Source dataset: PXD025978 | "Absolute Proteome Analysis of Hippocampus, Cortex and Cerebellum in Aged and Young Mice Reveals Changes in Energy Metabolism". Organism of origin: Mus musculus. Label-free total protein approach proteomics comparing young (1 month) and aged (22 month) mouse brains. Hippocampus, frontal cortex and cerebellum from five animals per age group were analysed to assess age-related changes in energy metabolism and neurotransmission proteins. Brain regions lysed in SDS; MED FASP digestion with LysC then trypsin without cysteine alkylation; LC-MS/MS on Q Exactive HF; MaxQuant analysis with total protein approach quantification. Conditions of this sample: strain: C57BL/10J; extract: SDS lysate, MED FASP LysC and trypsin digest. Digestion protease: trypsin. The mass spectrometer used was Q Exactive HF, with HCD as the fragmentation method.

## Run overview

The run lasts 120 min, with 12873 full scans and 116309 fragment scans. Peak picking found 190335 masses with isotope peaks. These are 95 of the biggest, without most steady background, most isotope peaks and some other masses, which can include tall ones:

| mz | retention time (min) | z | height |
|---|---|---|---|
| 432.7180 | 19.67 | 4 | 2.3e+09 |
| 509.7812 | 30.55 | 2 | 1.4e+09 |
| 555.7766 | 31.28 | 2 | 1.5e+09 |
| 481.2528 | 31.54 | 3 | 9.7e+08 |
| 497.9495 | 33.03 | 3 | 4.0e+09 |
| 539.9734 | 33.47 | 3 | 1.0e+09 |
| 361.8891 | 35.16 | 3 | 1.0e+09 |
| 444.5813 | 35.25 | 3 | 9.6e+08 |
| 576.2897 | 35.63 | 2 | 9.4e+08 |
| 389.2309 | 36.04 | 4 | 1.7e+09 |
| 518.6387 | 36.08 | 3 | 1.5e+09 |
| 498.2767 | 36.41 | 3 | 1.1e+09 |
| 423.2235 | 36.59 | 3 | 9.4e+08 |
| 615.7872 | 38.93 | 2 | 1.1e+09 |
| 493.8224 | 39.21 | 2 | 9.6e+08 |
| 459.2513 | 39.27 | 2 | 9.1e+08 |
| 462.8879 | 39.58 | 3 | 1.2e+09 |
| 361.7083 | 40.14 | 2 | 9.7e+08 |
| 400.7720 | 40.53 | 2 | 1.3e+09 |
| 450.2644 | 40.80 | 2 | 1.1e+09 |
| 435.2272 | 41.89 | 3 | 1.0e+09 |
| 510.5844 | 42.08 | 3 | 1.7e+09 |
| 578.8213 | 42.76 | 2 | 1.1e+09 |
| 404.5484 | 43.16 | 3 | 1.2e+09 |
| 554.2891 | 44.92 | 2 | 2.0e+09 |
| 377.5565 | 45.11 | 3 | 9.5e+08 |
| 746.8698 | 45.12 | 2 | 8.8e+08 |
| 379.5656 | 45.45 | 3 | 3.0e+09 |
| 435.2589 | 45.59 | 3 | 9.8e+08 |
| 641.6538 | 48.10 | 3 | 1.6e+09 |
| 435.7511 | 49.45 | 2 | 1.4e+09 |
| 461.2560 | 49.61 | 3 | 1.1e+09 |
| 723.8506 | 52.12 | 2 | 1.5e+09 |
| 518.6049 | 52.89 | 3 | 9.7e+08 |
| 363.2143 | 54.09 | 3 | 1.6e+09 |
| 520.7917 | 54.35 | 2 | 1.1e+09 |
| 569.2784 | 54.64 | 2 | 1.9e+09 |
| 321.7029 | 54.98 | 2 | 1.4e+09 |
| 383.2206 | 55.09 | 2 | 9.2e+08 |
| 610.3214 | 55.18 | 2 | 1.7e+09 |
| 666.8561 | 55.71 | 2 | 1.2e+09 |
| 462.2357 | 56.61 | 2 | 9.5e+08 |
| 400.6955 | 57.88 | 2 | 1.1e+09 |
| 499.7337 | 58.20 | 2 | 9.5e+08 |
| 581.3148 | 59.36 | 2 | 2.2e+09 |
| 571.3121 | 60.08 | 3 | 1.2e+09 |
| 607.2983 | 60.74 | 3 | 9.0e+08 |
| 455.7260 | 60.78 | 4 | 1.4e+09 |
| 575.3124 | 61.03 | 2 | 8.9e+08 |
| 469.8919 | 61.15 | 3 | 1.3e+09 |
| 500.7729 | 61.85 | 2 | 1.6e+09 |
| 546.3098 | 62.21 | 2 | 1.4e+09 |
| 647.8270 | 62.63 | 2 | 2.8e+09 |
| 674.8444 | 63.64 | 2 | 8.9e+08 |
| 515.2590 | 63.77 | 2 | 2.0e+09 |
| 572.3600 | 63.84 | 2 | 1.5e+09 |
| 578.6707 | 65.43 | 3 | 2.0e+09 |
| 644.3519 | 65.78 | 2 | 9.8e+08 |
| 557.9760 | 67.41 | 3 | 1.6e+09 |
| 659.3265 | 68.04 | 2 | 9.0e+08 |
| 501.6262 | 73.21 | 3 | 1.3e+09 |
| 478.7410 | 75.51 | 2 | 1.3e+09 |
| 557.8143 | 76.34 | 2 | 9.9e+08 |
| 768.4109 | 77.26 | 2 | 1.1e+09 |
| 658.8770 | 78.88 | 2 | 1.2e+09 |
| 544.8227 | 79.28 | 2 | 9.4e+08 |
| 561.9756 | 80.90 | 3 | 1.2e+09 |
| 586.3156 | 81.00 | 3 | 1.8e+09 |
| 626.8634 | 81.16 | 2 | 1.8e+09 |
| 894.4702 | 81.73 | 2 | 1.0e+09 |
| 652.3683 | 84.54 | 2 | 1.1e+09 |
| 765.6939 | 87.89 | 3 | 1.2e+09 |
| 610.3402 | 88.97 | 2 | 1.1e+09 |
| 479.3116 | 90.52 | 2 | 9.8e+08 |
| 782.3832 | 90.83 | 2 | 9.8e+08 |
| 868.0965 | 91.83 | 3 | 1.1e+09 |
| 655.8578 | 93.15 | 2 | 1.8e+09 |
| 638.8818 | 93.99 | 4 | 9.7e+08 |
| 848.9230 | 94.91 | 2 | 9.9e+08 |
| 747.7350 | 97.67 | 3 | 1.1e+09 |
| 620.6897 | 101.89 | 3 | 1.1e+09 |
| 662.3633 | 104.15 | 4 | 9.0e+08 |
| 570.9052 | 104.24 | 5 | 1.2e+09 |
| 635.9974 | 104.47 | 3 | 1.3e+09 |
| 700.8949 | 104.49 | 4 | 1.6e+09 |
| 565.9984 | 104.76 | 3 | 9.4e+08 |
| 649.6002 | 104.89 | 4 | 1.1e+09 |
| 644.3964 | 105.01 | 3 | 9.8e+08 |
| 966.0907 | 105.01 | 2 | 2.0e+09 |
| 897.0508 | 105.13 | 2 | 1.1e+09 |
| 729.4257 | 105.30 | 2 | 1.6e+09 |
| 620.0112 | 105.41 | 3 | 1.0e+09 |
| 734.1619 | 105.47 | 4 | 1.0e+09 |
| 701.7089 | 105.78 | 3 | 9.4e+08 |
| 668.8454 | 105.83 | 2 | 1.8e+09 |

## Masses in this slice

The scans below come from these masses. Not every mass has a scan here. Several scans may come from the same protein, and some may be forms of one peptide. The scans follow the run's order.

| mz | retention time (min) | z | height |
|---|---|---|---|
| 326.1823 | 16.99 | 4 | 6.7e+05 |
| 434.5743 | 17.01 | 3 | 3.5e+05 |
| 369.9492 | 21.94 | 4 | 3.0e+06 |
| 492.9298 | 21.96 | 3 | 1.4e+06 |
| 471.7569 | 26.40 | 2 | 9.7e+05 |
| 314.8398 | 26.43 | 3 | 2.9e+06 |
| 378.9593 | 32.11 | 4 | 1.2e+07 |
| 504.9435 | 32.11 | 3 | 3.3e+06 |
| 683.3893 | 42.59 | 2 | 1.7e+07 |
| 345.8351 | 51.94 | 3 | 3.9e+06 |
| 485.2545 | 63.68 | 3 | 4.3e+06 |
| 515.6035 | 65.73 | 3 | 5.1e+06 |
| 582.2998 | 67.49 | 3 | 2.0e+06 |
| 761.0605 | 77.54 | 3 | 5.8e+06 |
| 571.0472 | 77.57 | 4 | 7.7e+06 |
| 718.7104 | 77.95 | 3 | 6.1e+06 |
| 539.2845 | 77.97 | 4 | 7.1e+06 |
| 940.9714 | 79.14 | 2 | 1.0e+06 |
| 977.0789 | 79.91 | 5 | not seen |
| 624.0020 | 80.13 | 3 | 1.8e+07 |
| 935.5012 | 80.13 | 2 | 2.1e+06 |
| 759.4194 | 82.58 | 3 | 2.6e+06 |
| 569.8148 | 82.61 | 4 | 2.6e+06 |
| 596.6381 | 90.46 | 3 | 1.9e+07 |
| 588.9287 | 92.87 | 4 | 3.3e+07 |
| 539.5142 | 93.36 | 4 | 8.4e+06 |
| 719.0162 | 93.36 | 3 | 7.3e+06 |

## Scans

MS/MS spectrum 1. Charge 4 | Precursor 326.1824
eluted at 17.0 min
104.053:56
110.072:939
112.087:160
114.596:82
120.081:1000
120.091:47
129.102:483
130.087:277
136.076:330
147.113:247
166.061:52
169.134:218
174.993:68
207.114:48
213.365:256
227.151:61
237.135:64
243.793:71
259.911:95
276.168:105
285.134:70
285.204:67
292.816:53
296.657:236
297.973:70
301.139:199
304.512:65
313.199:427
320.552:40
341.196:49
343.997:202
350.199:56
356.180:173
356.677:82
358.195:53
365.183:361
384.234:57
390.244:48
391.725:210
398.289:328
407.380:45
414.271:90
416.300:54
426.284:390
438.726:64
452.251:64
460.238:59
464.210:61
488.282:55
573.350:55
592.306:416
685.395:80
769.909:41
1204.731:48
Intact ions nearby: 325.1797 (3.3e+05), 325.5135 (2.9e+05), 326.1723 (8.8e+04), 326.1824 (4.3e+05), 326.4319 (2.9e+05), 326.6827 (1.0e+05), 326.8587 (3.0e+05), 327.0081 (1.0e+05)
Rank 1: RVGLFHSDRSK
Match confidence: very strong
Source protein: Polyhomeotic-like protein 2 (Phc2, Q9QWH1)
Matched peaks:
  110.072 immonium H
  112.087 immonium R-NH3
  120.081 b2-NH3++
  129.102 y1-H2O
  130.087 y1-NH3
  147.113 y1
  243.793 y6+++
  285.134 int. FH
  285.204 a3
  292.816 y7+++
  296.657 y5++
  313.199 b3
  356.180 y6-H2O++
  356.677 y6-NH3++
  365.183 y6++
  390.244 y3
  398.289 a4
  426.284 b4
  438.726 y7++
  573.350 b5
  592.306 y5

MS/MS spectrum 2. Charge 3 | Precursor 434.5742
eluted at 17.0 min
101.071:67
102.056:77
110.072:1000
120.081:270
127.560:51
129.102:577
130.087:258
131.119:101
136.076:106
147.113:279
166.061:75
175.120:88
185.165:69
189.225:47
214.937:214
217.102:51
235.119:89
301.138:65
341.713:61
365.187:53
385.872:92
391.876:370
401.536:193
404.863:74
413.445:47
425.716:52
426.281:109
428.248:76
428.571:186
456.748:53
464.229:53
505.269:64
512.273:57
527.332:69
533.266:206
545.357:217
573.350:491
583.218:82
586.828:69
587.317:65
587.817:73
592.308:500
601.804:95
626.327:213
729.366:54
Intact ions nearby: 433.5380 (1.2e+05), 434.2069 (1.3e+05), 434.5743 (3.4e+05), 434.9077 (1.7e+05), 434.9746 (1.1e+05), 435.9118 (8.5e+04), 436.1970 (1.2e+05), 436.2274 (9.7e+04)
The same neutral mass as scan 1, at another charge and at about the same time. Recurring here: scan 1's b4, b5, y1, y5 and y6++.
Rank 1: RVGLFHSDRSK
Match confidence: very strong
Source protein: Polyhomeotic-like protein 2 (Phc2, Q9QWH1)
Matched peaks:
  110.072 immonium H
  120.081 immonium F
  129.102 y1-H2O
  130.087 y1-NH3
  147.113 y1
  365.187 y6++
  426.281 b4
  428.571 precursor-H2O+++
  505.269 y4
  545.357 a5
  573.350 b5
  592.308 y5
  729.366 y6

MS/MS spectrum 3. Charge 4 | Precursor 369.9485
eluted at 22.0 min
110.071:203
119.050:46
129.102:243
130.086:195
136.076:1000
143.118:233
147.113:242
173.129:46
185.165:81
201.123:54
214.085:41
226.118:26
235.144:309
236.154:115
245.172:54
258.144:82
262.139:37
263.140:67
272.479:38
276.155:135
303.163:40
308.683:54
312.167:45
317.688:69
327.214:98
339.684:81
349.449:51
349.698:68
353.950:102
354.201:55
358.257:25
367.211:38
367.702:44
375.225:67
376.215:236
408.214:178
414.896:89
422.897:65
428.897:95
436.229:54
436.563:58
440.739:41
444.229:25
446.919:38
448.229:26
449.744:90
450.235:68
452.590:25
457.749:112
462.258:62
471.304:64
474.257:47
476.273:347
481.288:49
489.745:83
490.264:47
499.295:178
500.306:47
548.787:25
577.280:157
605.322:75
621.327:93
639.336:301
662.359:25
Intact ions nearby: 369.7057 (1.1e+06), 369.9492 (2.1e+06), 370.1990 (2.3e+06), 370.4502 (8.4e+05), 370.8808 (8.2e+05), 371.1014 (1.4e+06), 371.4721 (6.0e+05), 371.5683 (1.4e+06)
Rank 1: GLRATYHRLM(+15.99)DK
Match confidence: very strong
Source protein: Mitochondrial pyruvate carrier 2 (Mpc2, Q9D023)
Matched peaks:
  110.071 immonium H
  129.102 y1-H2O
  130.086 y1-NH3
  136.076 immonium Y
  143.118 a2
  147.113 y1
  262.139 y2
  272.479 y6+++
  327.214 b3
  339.684 y5++
  353.950 precursor-CH4SO++++
  354.201 precursor-CH4SO++++ isotope
  376.215 y6-CH4SO++
  408.214 y6++
  436.229 y10+++
  436.563 y10+++ isotope
  444.229 b11+++
  457.749 y7-CH4SO++
  471.304 a5
  481.288 b5-H2O
  489.745 y7++
  499.295 b5
  662.359 b6

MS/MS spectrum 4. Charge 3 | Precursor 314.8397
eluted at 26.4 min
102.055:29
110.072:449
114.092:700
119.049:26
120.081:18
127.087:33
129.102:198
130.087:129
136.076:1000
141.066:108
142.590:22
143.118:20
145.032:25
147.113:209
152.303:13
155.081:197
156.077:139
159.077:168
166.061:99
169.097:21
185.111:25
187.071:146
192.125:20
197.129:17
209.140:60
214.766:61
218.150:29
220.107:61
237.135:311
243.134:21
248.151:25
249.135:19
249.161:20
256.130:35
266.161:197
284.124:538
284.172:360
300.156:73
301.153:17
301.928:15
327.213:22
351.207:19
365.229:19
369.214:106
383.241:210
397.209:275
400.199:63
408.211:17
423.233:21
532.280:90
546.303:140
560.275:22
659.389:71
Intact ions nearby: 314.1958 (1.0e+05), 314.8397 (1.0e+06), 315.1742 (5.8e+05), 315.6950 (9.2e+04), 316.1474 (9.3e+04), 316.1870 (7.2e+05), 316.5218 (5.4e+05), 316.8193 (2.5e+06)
Rank 1: PGELYVHK
Match confidence: very strong
Source protein: NAD(P) transhydrogenase, mitochondrial (Nnt, Q61941)
Matched peaks:
  102.055 immonium E
  110.072 immonium H
  127.087 a2
  129.102 y1-H2O
  130.087 y1-NH3
  136.076 immonium Y
  142.590 y2++
  147.113 y1
  155.081 b2
  159.077 int. GE-CO
  187.071 int. GE
  192.125 y3++
  209.140 int. VH-CO
  237.135 int. VH
  243.134 int. EL
  256.130 a3
  266.161 y2-H2O
  284.124 b3
  284.172 y2
  300.156 int. GEL
  365.229 y3-H2O
  369.214 a4
  383.241 y3
  397.209 b4
  400.199 int. YVH
  423.233 y7++
  532.280 a5
  546.303 y4
  560.275 b5
  659.389 y5

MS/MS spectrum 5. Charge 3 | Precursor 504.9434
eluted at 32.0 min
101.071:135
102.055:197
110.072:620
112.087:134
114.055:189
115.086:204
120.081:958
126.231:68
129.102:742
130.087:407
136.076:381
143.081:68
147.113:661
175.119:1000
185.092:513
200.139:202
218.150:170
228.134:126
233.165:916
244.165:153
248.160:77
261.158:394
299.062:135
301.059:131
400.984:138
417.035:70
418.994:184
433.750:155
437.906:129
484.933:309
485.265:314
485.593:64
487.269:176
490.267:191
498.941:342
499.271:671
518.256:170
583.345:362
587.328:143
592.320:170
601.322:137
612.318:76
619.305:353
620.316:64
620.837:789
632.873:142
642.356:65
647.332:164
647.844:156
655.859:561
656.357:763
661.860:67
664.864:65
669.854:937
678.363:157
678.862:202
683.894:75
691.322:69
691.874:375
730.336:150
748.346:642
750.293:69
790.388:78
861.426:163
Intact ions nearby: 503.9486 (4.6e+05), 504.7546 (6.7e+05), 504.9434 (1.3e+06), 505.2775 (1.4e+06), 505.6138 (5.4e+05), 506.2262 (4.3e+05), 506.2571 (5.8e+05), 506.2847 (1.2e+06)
Rank 1: (+42.01)-AAAGARGLRATYHR
Match confidence: strong
Source protein: Mitochondrial pyruvate carrier 2 (Mpc2, Q9D023)
Matched peaks:
  110.072 immonium H
  112.087 immonium R-NH3
  114.055 b1
  115.086 int. AA-CO
  136.076 immonium Y
  143.081 int. AA
  175.119 y1
  185.092 b2
  228.134 a3
  433.750 b9++
  487.269 y8++
  498.941 precursor-H2O+++
  499.271 precursor-NH3+++
  592.320 b12-H2O++
  601.322 b12++
  620.837 y11-NH3++
  647.332 y5
  655.859 y12-H2O++
  656.357 y12-NH3++
  664.864 y12++
  669.854 b13++
  691.874 y13-NH3++

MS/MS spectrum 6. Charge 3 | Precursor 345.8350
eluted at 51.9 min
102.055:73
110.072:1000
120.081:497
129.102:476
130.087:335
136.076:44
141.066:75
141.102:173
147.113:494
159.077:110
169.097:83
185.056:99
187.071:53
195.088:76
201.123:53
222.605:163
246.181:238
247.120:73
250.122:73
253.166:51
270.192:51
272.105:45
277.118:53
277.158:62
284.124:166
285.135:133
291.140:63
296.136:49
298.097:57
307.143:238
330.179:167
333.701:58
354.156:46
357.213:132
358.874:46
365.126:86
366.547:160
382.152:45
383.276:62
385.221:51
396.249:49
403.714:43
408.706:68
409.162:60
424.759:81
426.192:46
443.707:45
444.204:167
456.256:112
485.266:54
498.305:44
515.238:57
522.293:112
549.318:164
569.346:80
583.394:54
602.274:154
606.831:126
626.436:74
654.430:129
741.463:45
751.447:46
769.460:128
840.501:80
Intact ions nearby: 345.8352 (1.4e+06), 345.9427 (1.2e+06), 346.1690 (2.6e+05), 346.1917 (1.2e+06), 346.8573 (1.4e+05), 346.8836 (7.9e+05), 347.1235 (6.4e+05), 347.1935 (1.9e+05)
Rank 1: DNFHFEVK
Match confidence: very strong
Source protein: NAD(P) transhydrogenase, mitochondrial (Nnt, Q61941)
Matched peaks:
  102.055 immonium E
  110.072 immonium H
  120.081 immonium F
  129.102 y1-H2O
  130.087 y1-NH3
  147.113 y1
  246.181 y2
  330.179 y5++
  357.213 y3-H2O
  403.714 y6++
  522.293 y4

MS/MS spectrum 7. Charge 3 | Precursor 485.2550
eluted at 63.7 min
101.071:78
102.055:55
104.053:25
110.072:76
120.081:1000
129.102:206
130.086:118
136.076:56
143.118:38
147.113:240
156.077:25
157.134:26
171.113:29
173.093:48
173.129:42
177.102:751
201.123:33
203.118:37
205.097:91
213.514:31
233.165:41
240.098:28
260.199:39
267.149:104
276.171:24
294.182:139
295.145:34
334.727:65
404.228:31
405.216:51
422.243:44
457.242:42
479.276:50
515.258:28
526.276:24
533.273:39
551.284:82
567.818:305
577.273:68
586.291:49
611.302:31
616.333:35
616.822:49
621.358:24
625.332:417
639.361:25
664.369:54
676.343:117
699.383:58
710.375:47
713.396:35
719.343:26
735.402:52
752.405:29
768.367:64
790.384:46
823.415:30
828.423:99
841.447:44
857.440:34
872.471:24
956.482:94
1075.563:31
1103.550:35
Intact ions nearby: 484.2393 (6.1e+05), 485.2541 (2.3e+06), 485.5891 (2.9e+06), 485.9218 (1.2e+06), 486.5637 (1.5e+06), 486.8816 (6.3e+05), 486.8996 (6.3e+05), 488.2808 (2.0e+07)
Rank 1: GFDTRAAALEQFK
Match confidence: very strong
Source protein: NAD(P) transhydrogenase, mitochondrial (Nnt, Q61941)
Matched peaks:
  101.071 immonium Q
  102.055 immonium E
  120.081 immonium F
  129.102 y1-H2O
  130.086 y1-NH3
  147.113 y1
  177.102 a2
  205.097 b2
  276.171 y2-H2O
  294.182 y2
  404.228 y3-H2O
  405.216 y3-NH3
  422.243 y3
  533.273 y4-H2O
  551.284 y4
  567.818 y10++
  577.273 b5
  616.822 y11-NH3++
  625.332 y11++
  664.369 y5
  719.343 b7
  735.402 y6
  790.384 b8

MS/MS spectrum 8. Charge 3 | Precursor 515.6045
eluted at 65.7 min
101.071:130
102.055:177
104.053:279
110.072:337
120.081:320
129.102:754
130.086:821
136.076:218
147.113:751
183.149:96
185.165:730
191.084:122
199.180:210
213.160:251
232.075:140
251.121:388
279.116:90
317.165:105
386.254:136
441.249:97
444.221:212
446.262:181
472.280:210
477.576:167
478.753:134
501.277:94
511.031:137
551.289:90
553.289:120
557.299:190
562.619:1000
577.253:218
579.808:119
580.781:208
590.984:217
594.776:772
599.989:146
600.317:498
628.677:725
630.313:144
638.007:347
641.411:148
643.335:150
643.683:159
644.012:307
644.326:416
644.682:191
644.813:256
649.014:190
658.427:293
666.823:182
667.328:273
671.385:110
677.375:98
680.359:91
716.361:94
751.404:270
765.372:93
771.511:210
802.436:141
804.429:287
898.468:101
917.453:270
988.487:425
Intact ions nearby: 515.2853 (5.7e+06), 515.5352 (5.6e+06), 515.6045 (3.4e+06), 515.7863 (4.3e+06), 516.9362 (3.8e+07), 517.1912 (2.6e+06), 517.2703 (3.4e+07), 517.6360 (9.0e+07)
Rank 1: LVCAGLADMARPAEK
Match confidence: very strong
Source protein: Mitochondrial pyruvate carrier 2 (Mpc2, Q9D023)
Matched peaks:
  102.055 immonium E
  104.053 immonium M
  129.102 y1-H2O
  130.086 y1-NH3
  147.113 y1
  185.165 a2
  213.160 b2
  232.075 int. CAG
  444.221 b5
  551.289 b11++
  579.808 y11++
  666.823 y13++
  667.328 y13++ isotope
  671.385 y6
  716.361 y14++
  802.436 y7
  917.453 y8
  988.487 y9

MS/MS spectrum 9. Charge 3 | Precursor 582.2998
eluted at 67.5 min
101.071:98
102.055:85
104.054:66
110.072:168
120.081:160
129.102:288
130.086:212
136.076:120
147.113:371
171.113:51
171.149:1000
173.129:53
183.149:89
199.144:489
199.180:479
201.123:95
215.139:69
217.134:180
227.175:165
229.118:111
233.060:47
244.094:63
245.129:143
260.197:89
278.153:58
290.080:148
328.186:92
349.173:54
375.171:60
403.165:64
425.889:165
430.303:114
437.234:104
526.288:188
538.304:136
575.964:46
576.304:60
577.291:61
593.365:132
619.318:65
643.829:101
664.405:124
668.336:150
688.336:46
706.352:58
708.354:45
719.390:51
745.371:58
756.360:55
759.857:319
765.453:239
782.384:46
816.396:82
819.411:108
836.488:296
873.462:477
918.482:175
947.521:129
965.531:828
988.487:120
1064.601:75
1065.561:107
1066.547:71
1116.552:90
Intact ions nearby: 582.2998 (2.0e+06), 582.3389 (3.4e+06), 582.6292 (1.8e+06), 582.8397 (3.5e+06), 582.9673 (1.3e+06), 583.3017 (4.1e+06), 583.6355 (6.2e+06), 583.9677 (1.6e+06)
Rank 1: LLCEGLQDPQCRLEK
Match confidence: strong
Source protein: Ribonuclease inhibitor (Rnh1, Q91VI7)
Matched peaks:
  101.071 immonium Q
  102.055 immonium E
  129.102 y1-H2O
  130.086 y1-NH3
  147.113 y1
  199.180 a2
  227.175 b2
  290.080 int. CEG
  403.165 int. LCEG
  437.234 y7++
  643.829 y11++
  708.354 y12++
  759.857 y13++
  816.396 y14++
  873.462 y7
  988.487 y8
  1116.552 y9
Likely also present: VVEATAYGLIK [z=2] - b2 199.144, y2 260.197, b3 328.186, y4 430.303, y5 593.365, y6 664.405, y7 765.453, y8 836.488, y9 965.531, y10 1064.601

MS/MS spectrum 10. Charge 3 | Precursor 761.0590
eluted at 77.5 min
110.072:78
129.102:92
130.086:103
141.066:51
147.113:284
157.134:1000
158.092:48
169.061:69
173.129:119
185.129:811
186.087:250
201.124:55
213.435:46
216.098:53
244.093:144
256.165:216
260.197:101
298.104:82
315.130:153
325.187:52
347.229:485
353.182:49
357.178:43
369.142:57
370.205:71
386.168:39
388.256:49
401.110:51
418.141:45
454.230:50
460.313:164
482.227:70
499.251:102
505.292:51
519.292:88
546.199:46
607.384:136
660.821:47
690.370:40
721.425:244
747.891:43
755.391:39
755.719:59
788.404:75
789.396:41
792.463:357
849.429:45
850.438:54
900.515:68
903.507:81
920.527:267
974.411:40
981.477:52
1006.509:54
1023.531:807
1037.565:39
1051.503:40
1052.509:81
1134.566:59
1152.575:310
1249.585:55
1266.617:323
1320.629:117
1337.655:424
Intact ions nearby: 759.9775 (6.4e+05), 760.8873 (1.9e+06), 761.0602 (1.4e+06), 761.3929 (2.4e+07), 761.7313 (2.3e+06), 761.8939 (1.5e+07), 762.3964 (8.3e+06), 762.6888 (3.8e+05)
Rank 1: SLSTLRELHLNDNPMGDAGLK
Match confidence: strong
Source protein: Ribonuclease inhibitor (Rnh1, Q91VI7)
Matched peaks:
  110.072 immonium H
  129.102 y1-H2O
  130.086 y1-NH3
  147.113 y1
  173.129 a2
  201.124 b2
  260.197 y2
  388.256 y4
  519.292 b9++
  690.370 b12++
  755.391 precursor-NH3+++
  755.719 precursor-NH3+++ isotope
  788.404 y8
  900.515 b8
  1037.565 b9

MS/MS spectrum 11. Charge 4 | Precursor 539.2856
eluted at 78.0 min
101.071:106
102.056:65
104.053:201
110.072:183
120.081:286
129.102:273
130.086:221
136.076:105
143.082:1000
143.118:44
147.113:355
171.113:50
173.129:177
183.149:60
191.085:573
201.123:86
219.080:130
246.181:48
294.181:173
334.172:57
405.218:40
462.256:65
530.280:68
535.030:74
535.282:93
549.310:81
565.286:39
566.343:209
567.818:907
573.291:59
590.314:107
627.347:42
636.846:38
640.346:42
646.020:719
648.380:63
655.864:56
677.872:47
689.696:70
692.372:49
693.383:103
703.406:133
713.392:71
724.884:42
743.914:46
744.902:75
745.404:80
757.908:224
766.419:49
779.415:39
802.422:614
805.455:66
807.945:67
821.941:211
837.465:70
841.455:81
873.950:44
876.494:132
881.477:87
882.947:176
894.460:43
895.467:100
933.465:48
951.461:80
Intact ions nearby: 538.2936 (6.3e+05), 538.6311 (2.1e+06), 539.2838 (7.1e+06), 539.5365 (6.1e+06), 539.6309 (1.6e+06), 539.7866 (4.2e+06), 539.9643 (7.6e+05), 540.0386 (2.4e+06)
Relative to scan 7, this peptide measures about 700.37 Da heavier. Recurring here: that scan's y1, y2 and y10++.
Rank 1: SMGAVVRGFDTRAAALEQFK
Match confidence: strong
Source protein: NAD(P) transhydrogenase, mitochondrial (Nnt, Q61941)
Matched peaks:
  101.071 immonium Q
  102.056 immonium E
  104.053 immonium M
  120.081 immonium F
  129.102 y1-H2O
  130.086 y1-NH3
  143.082 int. AA
  143.118 int. AV-CO
  147.113 y1
  171.113 int. AV
  191.085 a2
  219.080 b2
  294.181 y2
  405.218 y3-NH3
  535.030 precursor-NH3++++
  535.282 b16+++
  567.818 y10++
  646.020 y18+++
  689.696 y19+++
  802.422 b16++

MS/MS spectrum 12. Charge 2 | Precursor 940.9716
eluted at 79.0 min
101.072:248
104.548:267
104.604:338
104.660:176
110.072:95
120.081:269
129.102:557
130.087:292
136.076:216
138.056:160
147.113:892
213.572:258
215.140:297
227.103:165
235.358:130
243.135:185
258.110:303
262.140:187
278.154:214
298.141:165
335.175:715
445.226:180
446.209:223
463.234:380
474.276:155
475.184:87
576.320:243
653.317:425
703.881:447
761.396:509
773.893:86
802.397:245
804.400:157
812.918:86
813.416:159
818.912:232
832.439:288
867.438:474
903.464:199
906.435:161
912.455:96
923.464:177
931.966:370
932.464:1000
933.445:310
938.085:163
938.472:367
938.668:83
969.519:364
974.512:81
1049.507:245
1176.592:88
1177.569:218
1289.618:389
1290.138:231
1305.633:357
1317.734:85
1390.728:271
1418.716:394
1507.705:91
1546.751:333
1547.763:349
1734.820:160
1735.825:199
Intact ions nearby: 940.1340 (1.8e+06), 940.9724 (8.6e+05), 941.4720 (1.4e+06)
Rank 1: FPDDLYRAAGAQIQGMK
Match confidence: very strong
Source protein: NAD(P) transhydrogenase, mitochondrial (Nnt, Q61941)
Matched peaks:
  101.072 immonium Q
  120.081 immonium F
  129.102 y1-H2O
  130.087 y1-NH3
  136.076 immonium Y
  147.113 y1
  278.154 y2
  335.175 y3
  445.226 y4-H2O
  446.209 y4-NH3
  463.234 y4
  475.184 b4
  576.320 y5
  653.317 b12++
  703.881 y13++
  761.396 y14++
  773.893 b14++
  802.397 b15++
  818.912 y15++
  832.439 y8
  867.438 y16++
  903.464 y9
  931.966 precursor-H2O++
  932.464 precursor-NH3++
  974.512 y10
  1049.507 b9
  1177.569 b11
  1305.633 b12
  1418.716 b13
  1734.820 b16
  1735.825 b16 isotope

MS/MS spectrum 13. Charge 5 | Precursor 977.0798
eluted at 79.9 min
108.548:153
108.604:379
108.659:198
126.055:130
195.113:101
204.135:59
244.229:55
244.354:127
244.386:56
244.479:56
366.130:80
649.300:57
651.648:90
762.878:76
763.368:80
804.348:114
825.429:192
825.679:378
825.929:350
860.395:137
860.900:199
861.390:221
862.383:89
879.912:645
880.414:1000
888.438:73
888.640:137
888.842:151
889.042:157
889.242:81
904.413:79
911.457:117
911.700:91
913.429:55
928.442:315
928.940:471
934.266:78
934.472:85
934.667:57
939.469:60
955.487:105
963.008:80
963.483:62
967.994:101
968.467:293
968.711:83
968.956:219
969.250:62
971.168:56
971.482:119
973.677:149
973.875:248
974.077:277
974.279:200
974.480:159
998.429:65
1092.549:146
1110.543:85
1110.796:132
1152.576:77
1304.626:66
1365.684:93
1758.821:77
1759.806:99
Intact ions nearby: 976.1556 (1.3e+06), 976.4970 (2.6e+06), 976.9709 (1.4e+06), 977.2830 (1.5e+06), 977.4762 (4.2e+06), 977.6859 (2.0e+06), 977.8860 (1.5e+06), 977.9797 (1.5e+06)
Rank 1: unknown

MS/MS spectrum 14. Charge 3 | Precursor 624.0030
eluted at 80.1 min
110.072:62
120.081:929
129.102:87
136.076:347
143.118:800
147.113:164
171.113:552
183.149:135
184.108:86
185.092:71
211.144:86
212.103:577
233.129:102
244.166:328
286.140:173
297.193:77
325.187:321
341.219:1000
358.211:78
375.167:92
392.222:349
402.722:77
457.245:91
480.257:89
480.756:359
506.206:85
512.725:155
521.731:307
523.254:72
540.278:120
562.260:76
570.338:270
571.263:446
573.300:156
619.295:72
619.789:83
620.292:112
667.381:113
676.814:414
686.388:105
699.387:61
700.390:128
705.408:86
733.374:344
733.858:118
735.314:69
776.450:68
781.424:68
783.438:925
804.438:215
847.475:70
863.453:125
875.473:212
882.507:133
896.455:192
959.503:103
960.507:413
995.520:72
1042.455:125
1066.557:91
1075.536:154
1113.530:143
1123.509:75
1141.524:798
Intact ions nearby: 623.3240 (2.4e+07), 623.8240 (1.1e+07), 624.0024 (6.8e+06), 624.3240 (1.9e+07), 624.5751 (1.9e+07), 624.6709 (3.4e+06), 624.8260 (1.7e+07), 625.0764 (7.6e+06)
Rank 1: RSLGVGYAAVDNPIFYK
Match confidence: strong
Source protein: NAD(P) transhydrogenase, mitochondrial (Nnt, Q61941)
Matched peaks:
  120.081 immonium F
  129.102 y1-H2O
  136.076 immonium Y
  147.113 y1
  402.722 b8++
  457.245 y3
  570.338 b6
  667.381 y5
  781.424 y6
  804.438 b8
  847.475 a9
  875.473 b9
  896.455 y7
  995.520 y8
  1066.557 y9

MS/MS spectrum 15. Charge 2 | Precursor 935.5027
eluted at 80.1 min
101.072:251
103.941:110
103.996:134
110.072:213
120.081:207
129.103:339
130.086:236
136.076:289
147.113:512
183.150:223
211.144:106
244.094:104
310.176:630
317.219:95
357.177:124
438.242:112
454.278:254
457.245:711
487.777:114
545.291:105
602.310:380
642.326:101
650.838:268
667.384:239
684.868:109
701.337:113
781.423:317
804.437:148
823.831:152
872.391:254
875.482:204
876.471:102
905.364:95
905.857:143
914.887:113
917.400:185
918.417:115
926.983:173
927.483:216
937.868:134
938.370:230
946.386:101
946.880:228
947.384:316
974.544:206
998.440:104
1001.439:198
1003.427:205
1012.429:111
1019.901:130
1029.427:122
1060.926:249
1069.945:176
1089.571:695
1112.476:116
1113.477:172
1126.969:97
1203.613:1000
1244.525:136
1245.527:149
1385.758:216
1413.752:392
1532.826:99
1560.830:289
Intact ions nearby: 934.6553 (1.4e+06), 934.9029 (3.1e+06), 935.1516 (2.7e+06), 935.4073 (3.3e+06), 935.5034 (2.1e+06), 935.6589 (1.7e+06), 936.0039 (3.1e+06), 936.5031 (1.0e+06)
Same neutral mass as scan 14, in a different charge state and at about the same time. Recurring here: that scan's b8, b9, y1, y3, y5 and y6.
Rank 1: RSLGVGYAAVDNPIFYK
Match confidence: very strong
Source protein: NAD(P) transhydrogenase, mitochondrial (Nnt, Q61941)
Matched peaks:
  120.081 immonium F
  129.103 y1-H2O
  130.086 y1-NH3
  136.076 immonium Y
  147.113 y1
  183.150 int. PI-CO
  211.144 int. PI
  310.176 y2
  357.177 int. AAVD
  438.242 b9++
  457.245 y3
  487.777 b10++
  545.291 b11++
  602.310 b12++
  642.326 b13-NH3++
  650.838 b13++
  667.384 y5
  781.423 y6
  804.437 b8
  875.482 b9
  926.983 precursor-NH3++
  927.483 precursor-NH3++ isotope
  974.544 b10
  1089.571 b11
  1203.613 b12
  1385.758 a14
  1413.752 b14
  1532.826 a15
  1560.830 b15

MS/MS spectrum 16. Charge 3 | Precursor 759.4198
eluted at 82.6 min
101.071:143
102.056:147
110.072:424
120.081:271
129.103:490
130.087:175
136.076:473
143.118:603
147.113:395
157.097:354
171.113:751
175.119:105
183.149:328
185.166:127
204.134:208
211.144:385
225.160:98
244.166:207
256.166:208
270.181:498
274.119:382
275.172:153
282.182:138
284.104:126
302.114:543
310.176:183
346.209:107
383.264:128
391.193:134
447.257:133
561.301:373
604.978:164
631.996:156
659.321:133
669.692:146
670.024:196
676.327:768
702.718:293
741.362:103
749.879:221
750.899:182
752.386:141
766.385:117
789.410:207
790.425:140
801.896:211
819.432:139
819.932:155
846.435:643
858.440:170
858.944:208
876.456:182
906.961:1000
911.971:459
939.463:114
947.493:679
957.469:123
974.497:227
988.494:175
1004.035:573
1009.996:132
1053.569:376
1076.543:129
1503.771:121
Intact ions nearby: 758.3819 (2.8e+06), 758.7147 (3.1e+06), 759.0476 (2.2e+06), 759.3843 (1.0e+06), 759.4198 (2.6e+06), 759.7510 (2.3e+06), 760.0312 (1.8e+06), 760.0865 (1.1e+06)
Rank 1: AVVLAANHFGRFFTGQITAAGK
Match confidence: very strong
Source protein: NAD(P) transhydrogenase, mitochondrial (Nnt, Q61941)
Matched peaks:
  101.071 immonium Q
  110.072 immonium H
  120.081 immonium F
  129.103 y1-H2O
  130.087 y1-NH3
  143.118 a2
  147.113 y1
  171.113 b2
  204.134 y2
  256.166 int. LAA
  270.181 b3
  275.172 y3
  346.209 y4
  383.264 b4
  447.257 y5
  669.692 y19+++
  670.024 y19+++ isotope
  702.718 y20+++
  750.899 y14++
  819.432 y15++
  819.932 y15++ isotope
  858.944 b16++
  876.456 y16++
  911.971 y17++
  947.493 y18++
  1004.035 y19++
  1053.569 y20++

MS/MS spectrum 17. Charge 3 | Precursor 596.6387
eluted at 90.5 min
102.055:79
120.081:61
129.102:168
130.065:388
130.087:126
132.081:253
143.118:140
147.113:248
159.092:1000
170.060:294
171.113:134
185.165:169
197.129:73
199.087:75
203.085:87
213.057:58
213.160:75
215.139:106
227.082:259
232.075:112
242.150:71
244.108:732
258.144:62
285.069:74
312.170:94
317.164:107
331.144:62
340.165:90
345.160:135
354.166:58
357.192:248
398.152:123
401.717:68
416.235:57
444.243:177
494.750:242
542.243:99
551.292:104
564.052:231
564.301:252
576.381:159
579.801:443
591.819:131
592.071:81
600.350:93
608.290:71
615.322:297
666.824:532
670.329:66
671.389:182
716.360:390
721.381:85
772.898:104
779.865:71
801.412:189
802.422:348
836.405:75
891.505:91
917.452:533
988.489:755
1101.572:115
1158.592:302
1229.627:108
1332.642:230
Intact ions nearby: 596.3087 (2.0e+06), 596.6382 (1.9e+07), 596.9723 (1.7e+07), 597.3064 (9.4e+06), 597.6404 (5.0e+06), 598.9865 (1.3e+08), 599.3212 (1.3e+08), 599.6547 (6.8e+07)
Relative to scan 8, this peptide measures about 243.10 Da heavier. The peaks in common include that scan's y1, y6, y7, y8, y9, y11++, y13++ and y14++.
Rank 1: WGLVCAGLADMARPAEK
Match confidence: very strong
Source protein: Mitochondrial pyruvate carrier 2 (Mpc2, Q9D023)
Matched peaks:
  102.055 immonium E
  129.102 y1-H2O
  130.087 y1-NH3
  143.118 int. GL-CO
  147.113 y1
  159.092 immonium W
  171.113 int. GL
  185.165 int. LV-CO
  203.085 int. VC
  213.160 int. LV
  232.075 int. CAG
  242.150 int. AGL
  244.108 b2
  258.144 y2-H2O
  331.144 int. VCAG
  345.160 int. CAGL
  357.192 b3
  401.717 y7++
  444.243 y4
  494.750 y9++
  551.292 y10++
  579.801 y11++
  600.350 y5
  615.322 y12++
  666.824 y13++
  671.389 y6
  716.360 y14++
  772.898 y15++
  801.412 y16++
  802.422 y7
  917.452 y8
  988.489 y9
  1101.572 y10
  1158.592 y11
  1229.627 y12
  1332.642 y13

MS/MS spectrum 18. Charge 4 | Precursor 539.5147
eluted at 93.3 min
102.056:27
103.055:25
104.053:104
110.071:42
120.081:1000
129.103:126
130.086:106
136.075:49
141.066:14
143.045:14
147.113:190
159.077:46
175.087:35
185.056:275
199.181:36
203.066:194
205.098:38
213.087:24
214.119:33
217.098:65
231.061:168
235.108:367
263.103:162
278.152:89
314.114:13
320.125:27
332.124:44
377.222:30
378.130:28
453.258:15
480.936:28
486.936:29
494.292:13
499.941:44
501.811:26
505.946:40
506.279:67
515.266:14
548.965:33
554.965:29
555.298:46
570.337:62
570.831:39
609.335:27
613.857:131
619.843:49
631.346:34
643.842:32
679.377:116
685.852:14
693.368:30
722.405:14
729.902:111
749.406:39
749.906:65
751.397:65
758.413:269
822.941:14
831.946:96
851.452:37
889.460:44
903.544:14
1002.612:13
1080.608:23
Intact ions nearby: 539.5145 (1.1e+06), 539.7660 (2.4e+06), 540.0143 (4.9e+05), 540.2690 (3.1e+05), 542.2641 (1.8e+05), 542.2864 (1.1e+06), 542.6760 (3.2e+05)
Rank 1: DDFDFGTMSHVIRGTVVMK
Match confidence: very strong
Source protein: NAD(P) transhydrogenase, mitochondrial (Nnt, Q61941)
Matched peaks:
  104.053 immonium M
  110.071 immonium H
  120.081 immonium F
  129.103 y1-H2O
  130.086 y1-NH3
  141.066 int. GT-H2O
  147.113 y1
  159.077 int. GT
  203.066 a2
  205.098 int. FG
  231.061 b2
  235.108 int. DF-CO
  263.103 int. DF
  278.152 y2
  320.125 int. DFG
  377.222 y3
  378.130 b3
  453.258 y12+++
  486.936 y13+++
  501.811 y9++
  505.946 y14+++
  506.279 y14+++ isotope
  554.965 y15+++
  555.298 y15+++ isotope
  570.337 y10++
  613.857 y11++
  679.377 y12++
  729.902 y13++
  749.406 y14-H2O++
  749.906 y14-NH3++
  758.413 y14++
  822.941 y15-H2O++
  831.946 y15++
  889.460 y16++
  903.544 y8
  1002.612 y9

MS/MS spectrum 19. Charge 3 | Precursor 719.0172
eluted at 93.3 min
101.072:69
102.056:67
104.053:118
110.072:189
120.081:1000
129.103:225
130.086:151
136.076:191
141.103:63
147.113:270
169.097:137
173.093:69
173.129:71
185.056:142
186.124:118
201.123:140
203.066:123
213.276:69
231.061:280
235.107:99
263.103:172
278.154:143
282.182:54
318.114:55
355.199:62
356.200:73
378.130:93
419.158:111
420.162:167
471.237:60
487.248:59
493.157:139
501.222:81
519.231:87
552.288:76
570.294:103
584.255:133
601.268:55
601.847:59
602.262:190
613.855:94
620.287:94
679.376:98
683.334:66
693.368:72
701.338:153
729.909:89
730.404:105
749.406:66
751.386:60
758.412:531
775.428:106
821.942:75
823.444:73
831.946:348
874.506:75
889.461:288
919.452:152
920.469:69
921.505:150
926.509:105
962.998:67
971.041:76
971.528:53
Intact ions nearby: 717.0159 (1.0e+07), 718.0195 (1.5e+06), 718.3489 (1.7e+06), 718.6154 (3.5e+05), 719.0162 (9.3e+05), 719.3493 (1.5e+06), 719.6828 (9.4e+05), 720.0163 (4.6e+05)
The same neutral mass as scan 18, in a different charge state and at about the same time. The peaks in common include scan 18's b3, y1, y2, y11++, y12++, y14++, y15++ and y16++.
Rank 1: DDFDFGTMSHVIRGTVVMK
Match confidence: very strong
Source protein: NAD(P) transhydrogenase, mitochondrial (Nnt, Q61941)
Matched peaks:
  104.053 immonium M
  110.072 immonium H
  120.081 immonium F
  129.103 y1-H2O
  130.086 y1-NH3
  147.113 y1
  173.129 int. TV-CO
  201.123 int. TV
  203.066 a2
  231.061 b2
  235.107 int. DF-CO
  263.103 int. DF
  278.154 y2
  378.130 b3
  493.157 b4
  613.855 y11++
  679.376 y12++
  749.406 y14-H2O++
  758.412 y14++
  831.946 y15++
  889.461 y16++
  962.998 y17++

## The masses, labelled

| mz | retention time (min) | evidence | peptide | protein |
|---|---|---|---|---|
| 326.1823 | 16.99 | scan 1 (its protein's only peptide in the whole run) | RVGLFHSDRSK | Phc2 (rests on one peptide) |
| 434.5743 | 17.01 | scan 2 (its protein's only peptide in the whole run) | RVGLFHSDRSK | Phc2 (rests on one peptide) |
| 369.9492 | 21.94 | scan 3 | GLRATYHRLM(+15.99)DK | Mpc2 |
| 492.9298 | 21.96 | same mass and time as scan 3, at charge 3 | GLRATYHRLM(+15.99)DK | Mpc2 |
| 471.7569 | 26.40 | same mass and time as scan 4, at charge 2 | PGELYVHK | Nnt |
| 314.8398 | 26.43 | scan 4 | PGELYVHK | Nnt |
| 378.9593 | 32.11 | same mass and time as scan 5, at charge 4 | (+42.01)-AAAGARGLRATYHR | Mpc2 |
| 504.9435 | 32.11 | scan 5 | (+42.01)-AAAGARGLRATYHR | Mpc2 |
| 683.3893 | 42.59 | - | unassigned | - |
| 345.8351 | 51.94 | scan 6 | DNFHFEVK | Nnt |
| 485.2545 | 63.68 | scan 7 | GFDTRAAALEQFK | Nnt |
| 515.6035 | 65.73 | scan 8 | LVCAGLADMARPAEK | Mpc2 |
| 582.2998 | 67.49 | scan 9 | LLCEGLQDPQCRLEK | Rnh1 |
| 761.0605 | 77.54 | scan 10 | SLSTLRELHLNDNPMGDAGLK | Rnh1 |
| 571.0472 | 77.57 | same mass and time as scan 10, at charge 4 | SLSTLRELHLNDNPMGDAGLK | Rnh1 |
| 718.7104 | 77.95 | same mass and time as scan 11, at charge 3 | SMGAVVRGFDTRAAALEQFK | Nnt |
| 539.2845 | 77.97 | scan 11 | SMGAVVRGFDTRAAALEQFK | Nnt |
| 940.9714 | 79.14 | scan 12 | FPDDLYRAAGAQIQGMK | Nnt |
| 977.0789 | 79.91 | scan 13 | unassigned | - |
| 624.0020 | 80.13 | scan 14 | RSLGVGYAAVDNPIFYK | Nnt |
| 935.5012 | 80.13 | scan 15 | RSLGVGYAAVDNPIFYK | Nnt |
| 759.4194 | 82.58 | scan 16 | AVVLAANHFGRFFTGQITAAGK | Nnt |
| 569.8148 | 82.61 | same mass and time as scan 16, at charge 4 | AVVLAANHFGRFFTGQITAAGK | Nnt |
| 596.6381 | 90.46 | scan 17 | WGLVCAGLADMARPAEK | Mpc2 |
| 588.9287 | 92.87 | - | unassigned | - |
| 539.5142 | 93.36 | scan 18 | DDFDFGTMSHVIRGTVVMK | Nnt |
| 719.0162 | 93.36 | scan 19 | DDFDFGTMSHVIRGTVVMK | Nnt |

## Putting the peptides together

- Scans 3, 5, 8 and 17: 4 peptides of Mitochondrial pyruvate carrier 2 (Mpc2, Q9D023). These scans cover residues 2-19 and 50-66 of its 127 residues.
- Scans 4, 6, 7, 11, 12, 14, 15, 16, 18 and 19: 8 peptides of NAD(P) transhydrogenase, mitochondrial (Nnt, Q61941). These scans cover residues 101-117, 203-224, 248-267, 359-366, 404-430 and 1043-1059 of its 1086 residues.
- Scans 9 and 10: 2 peptides of Ribonuclease inhibitor (Rnh1, Q91VI7). These scans cover residues 106-141 of its 456 residues.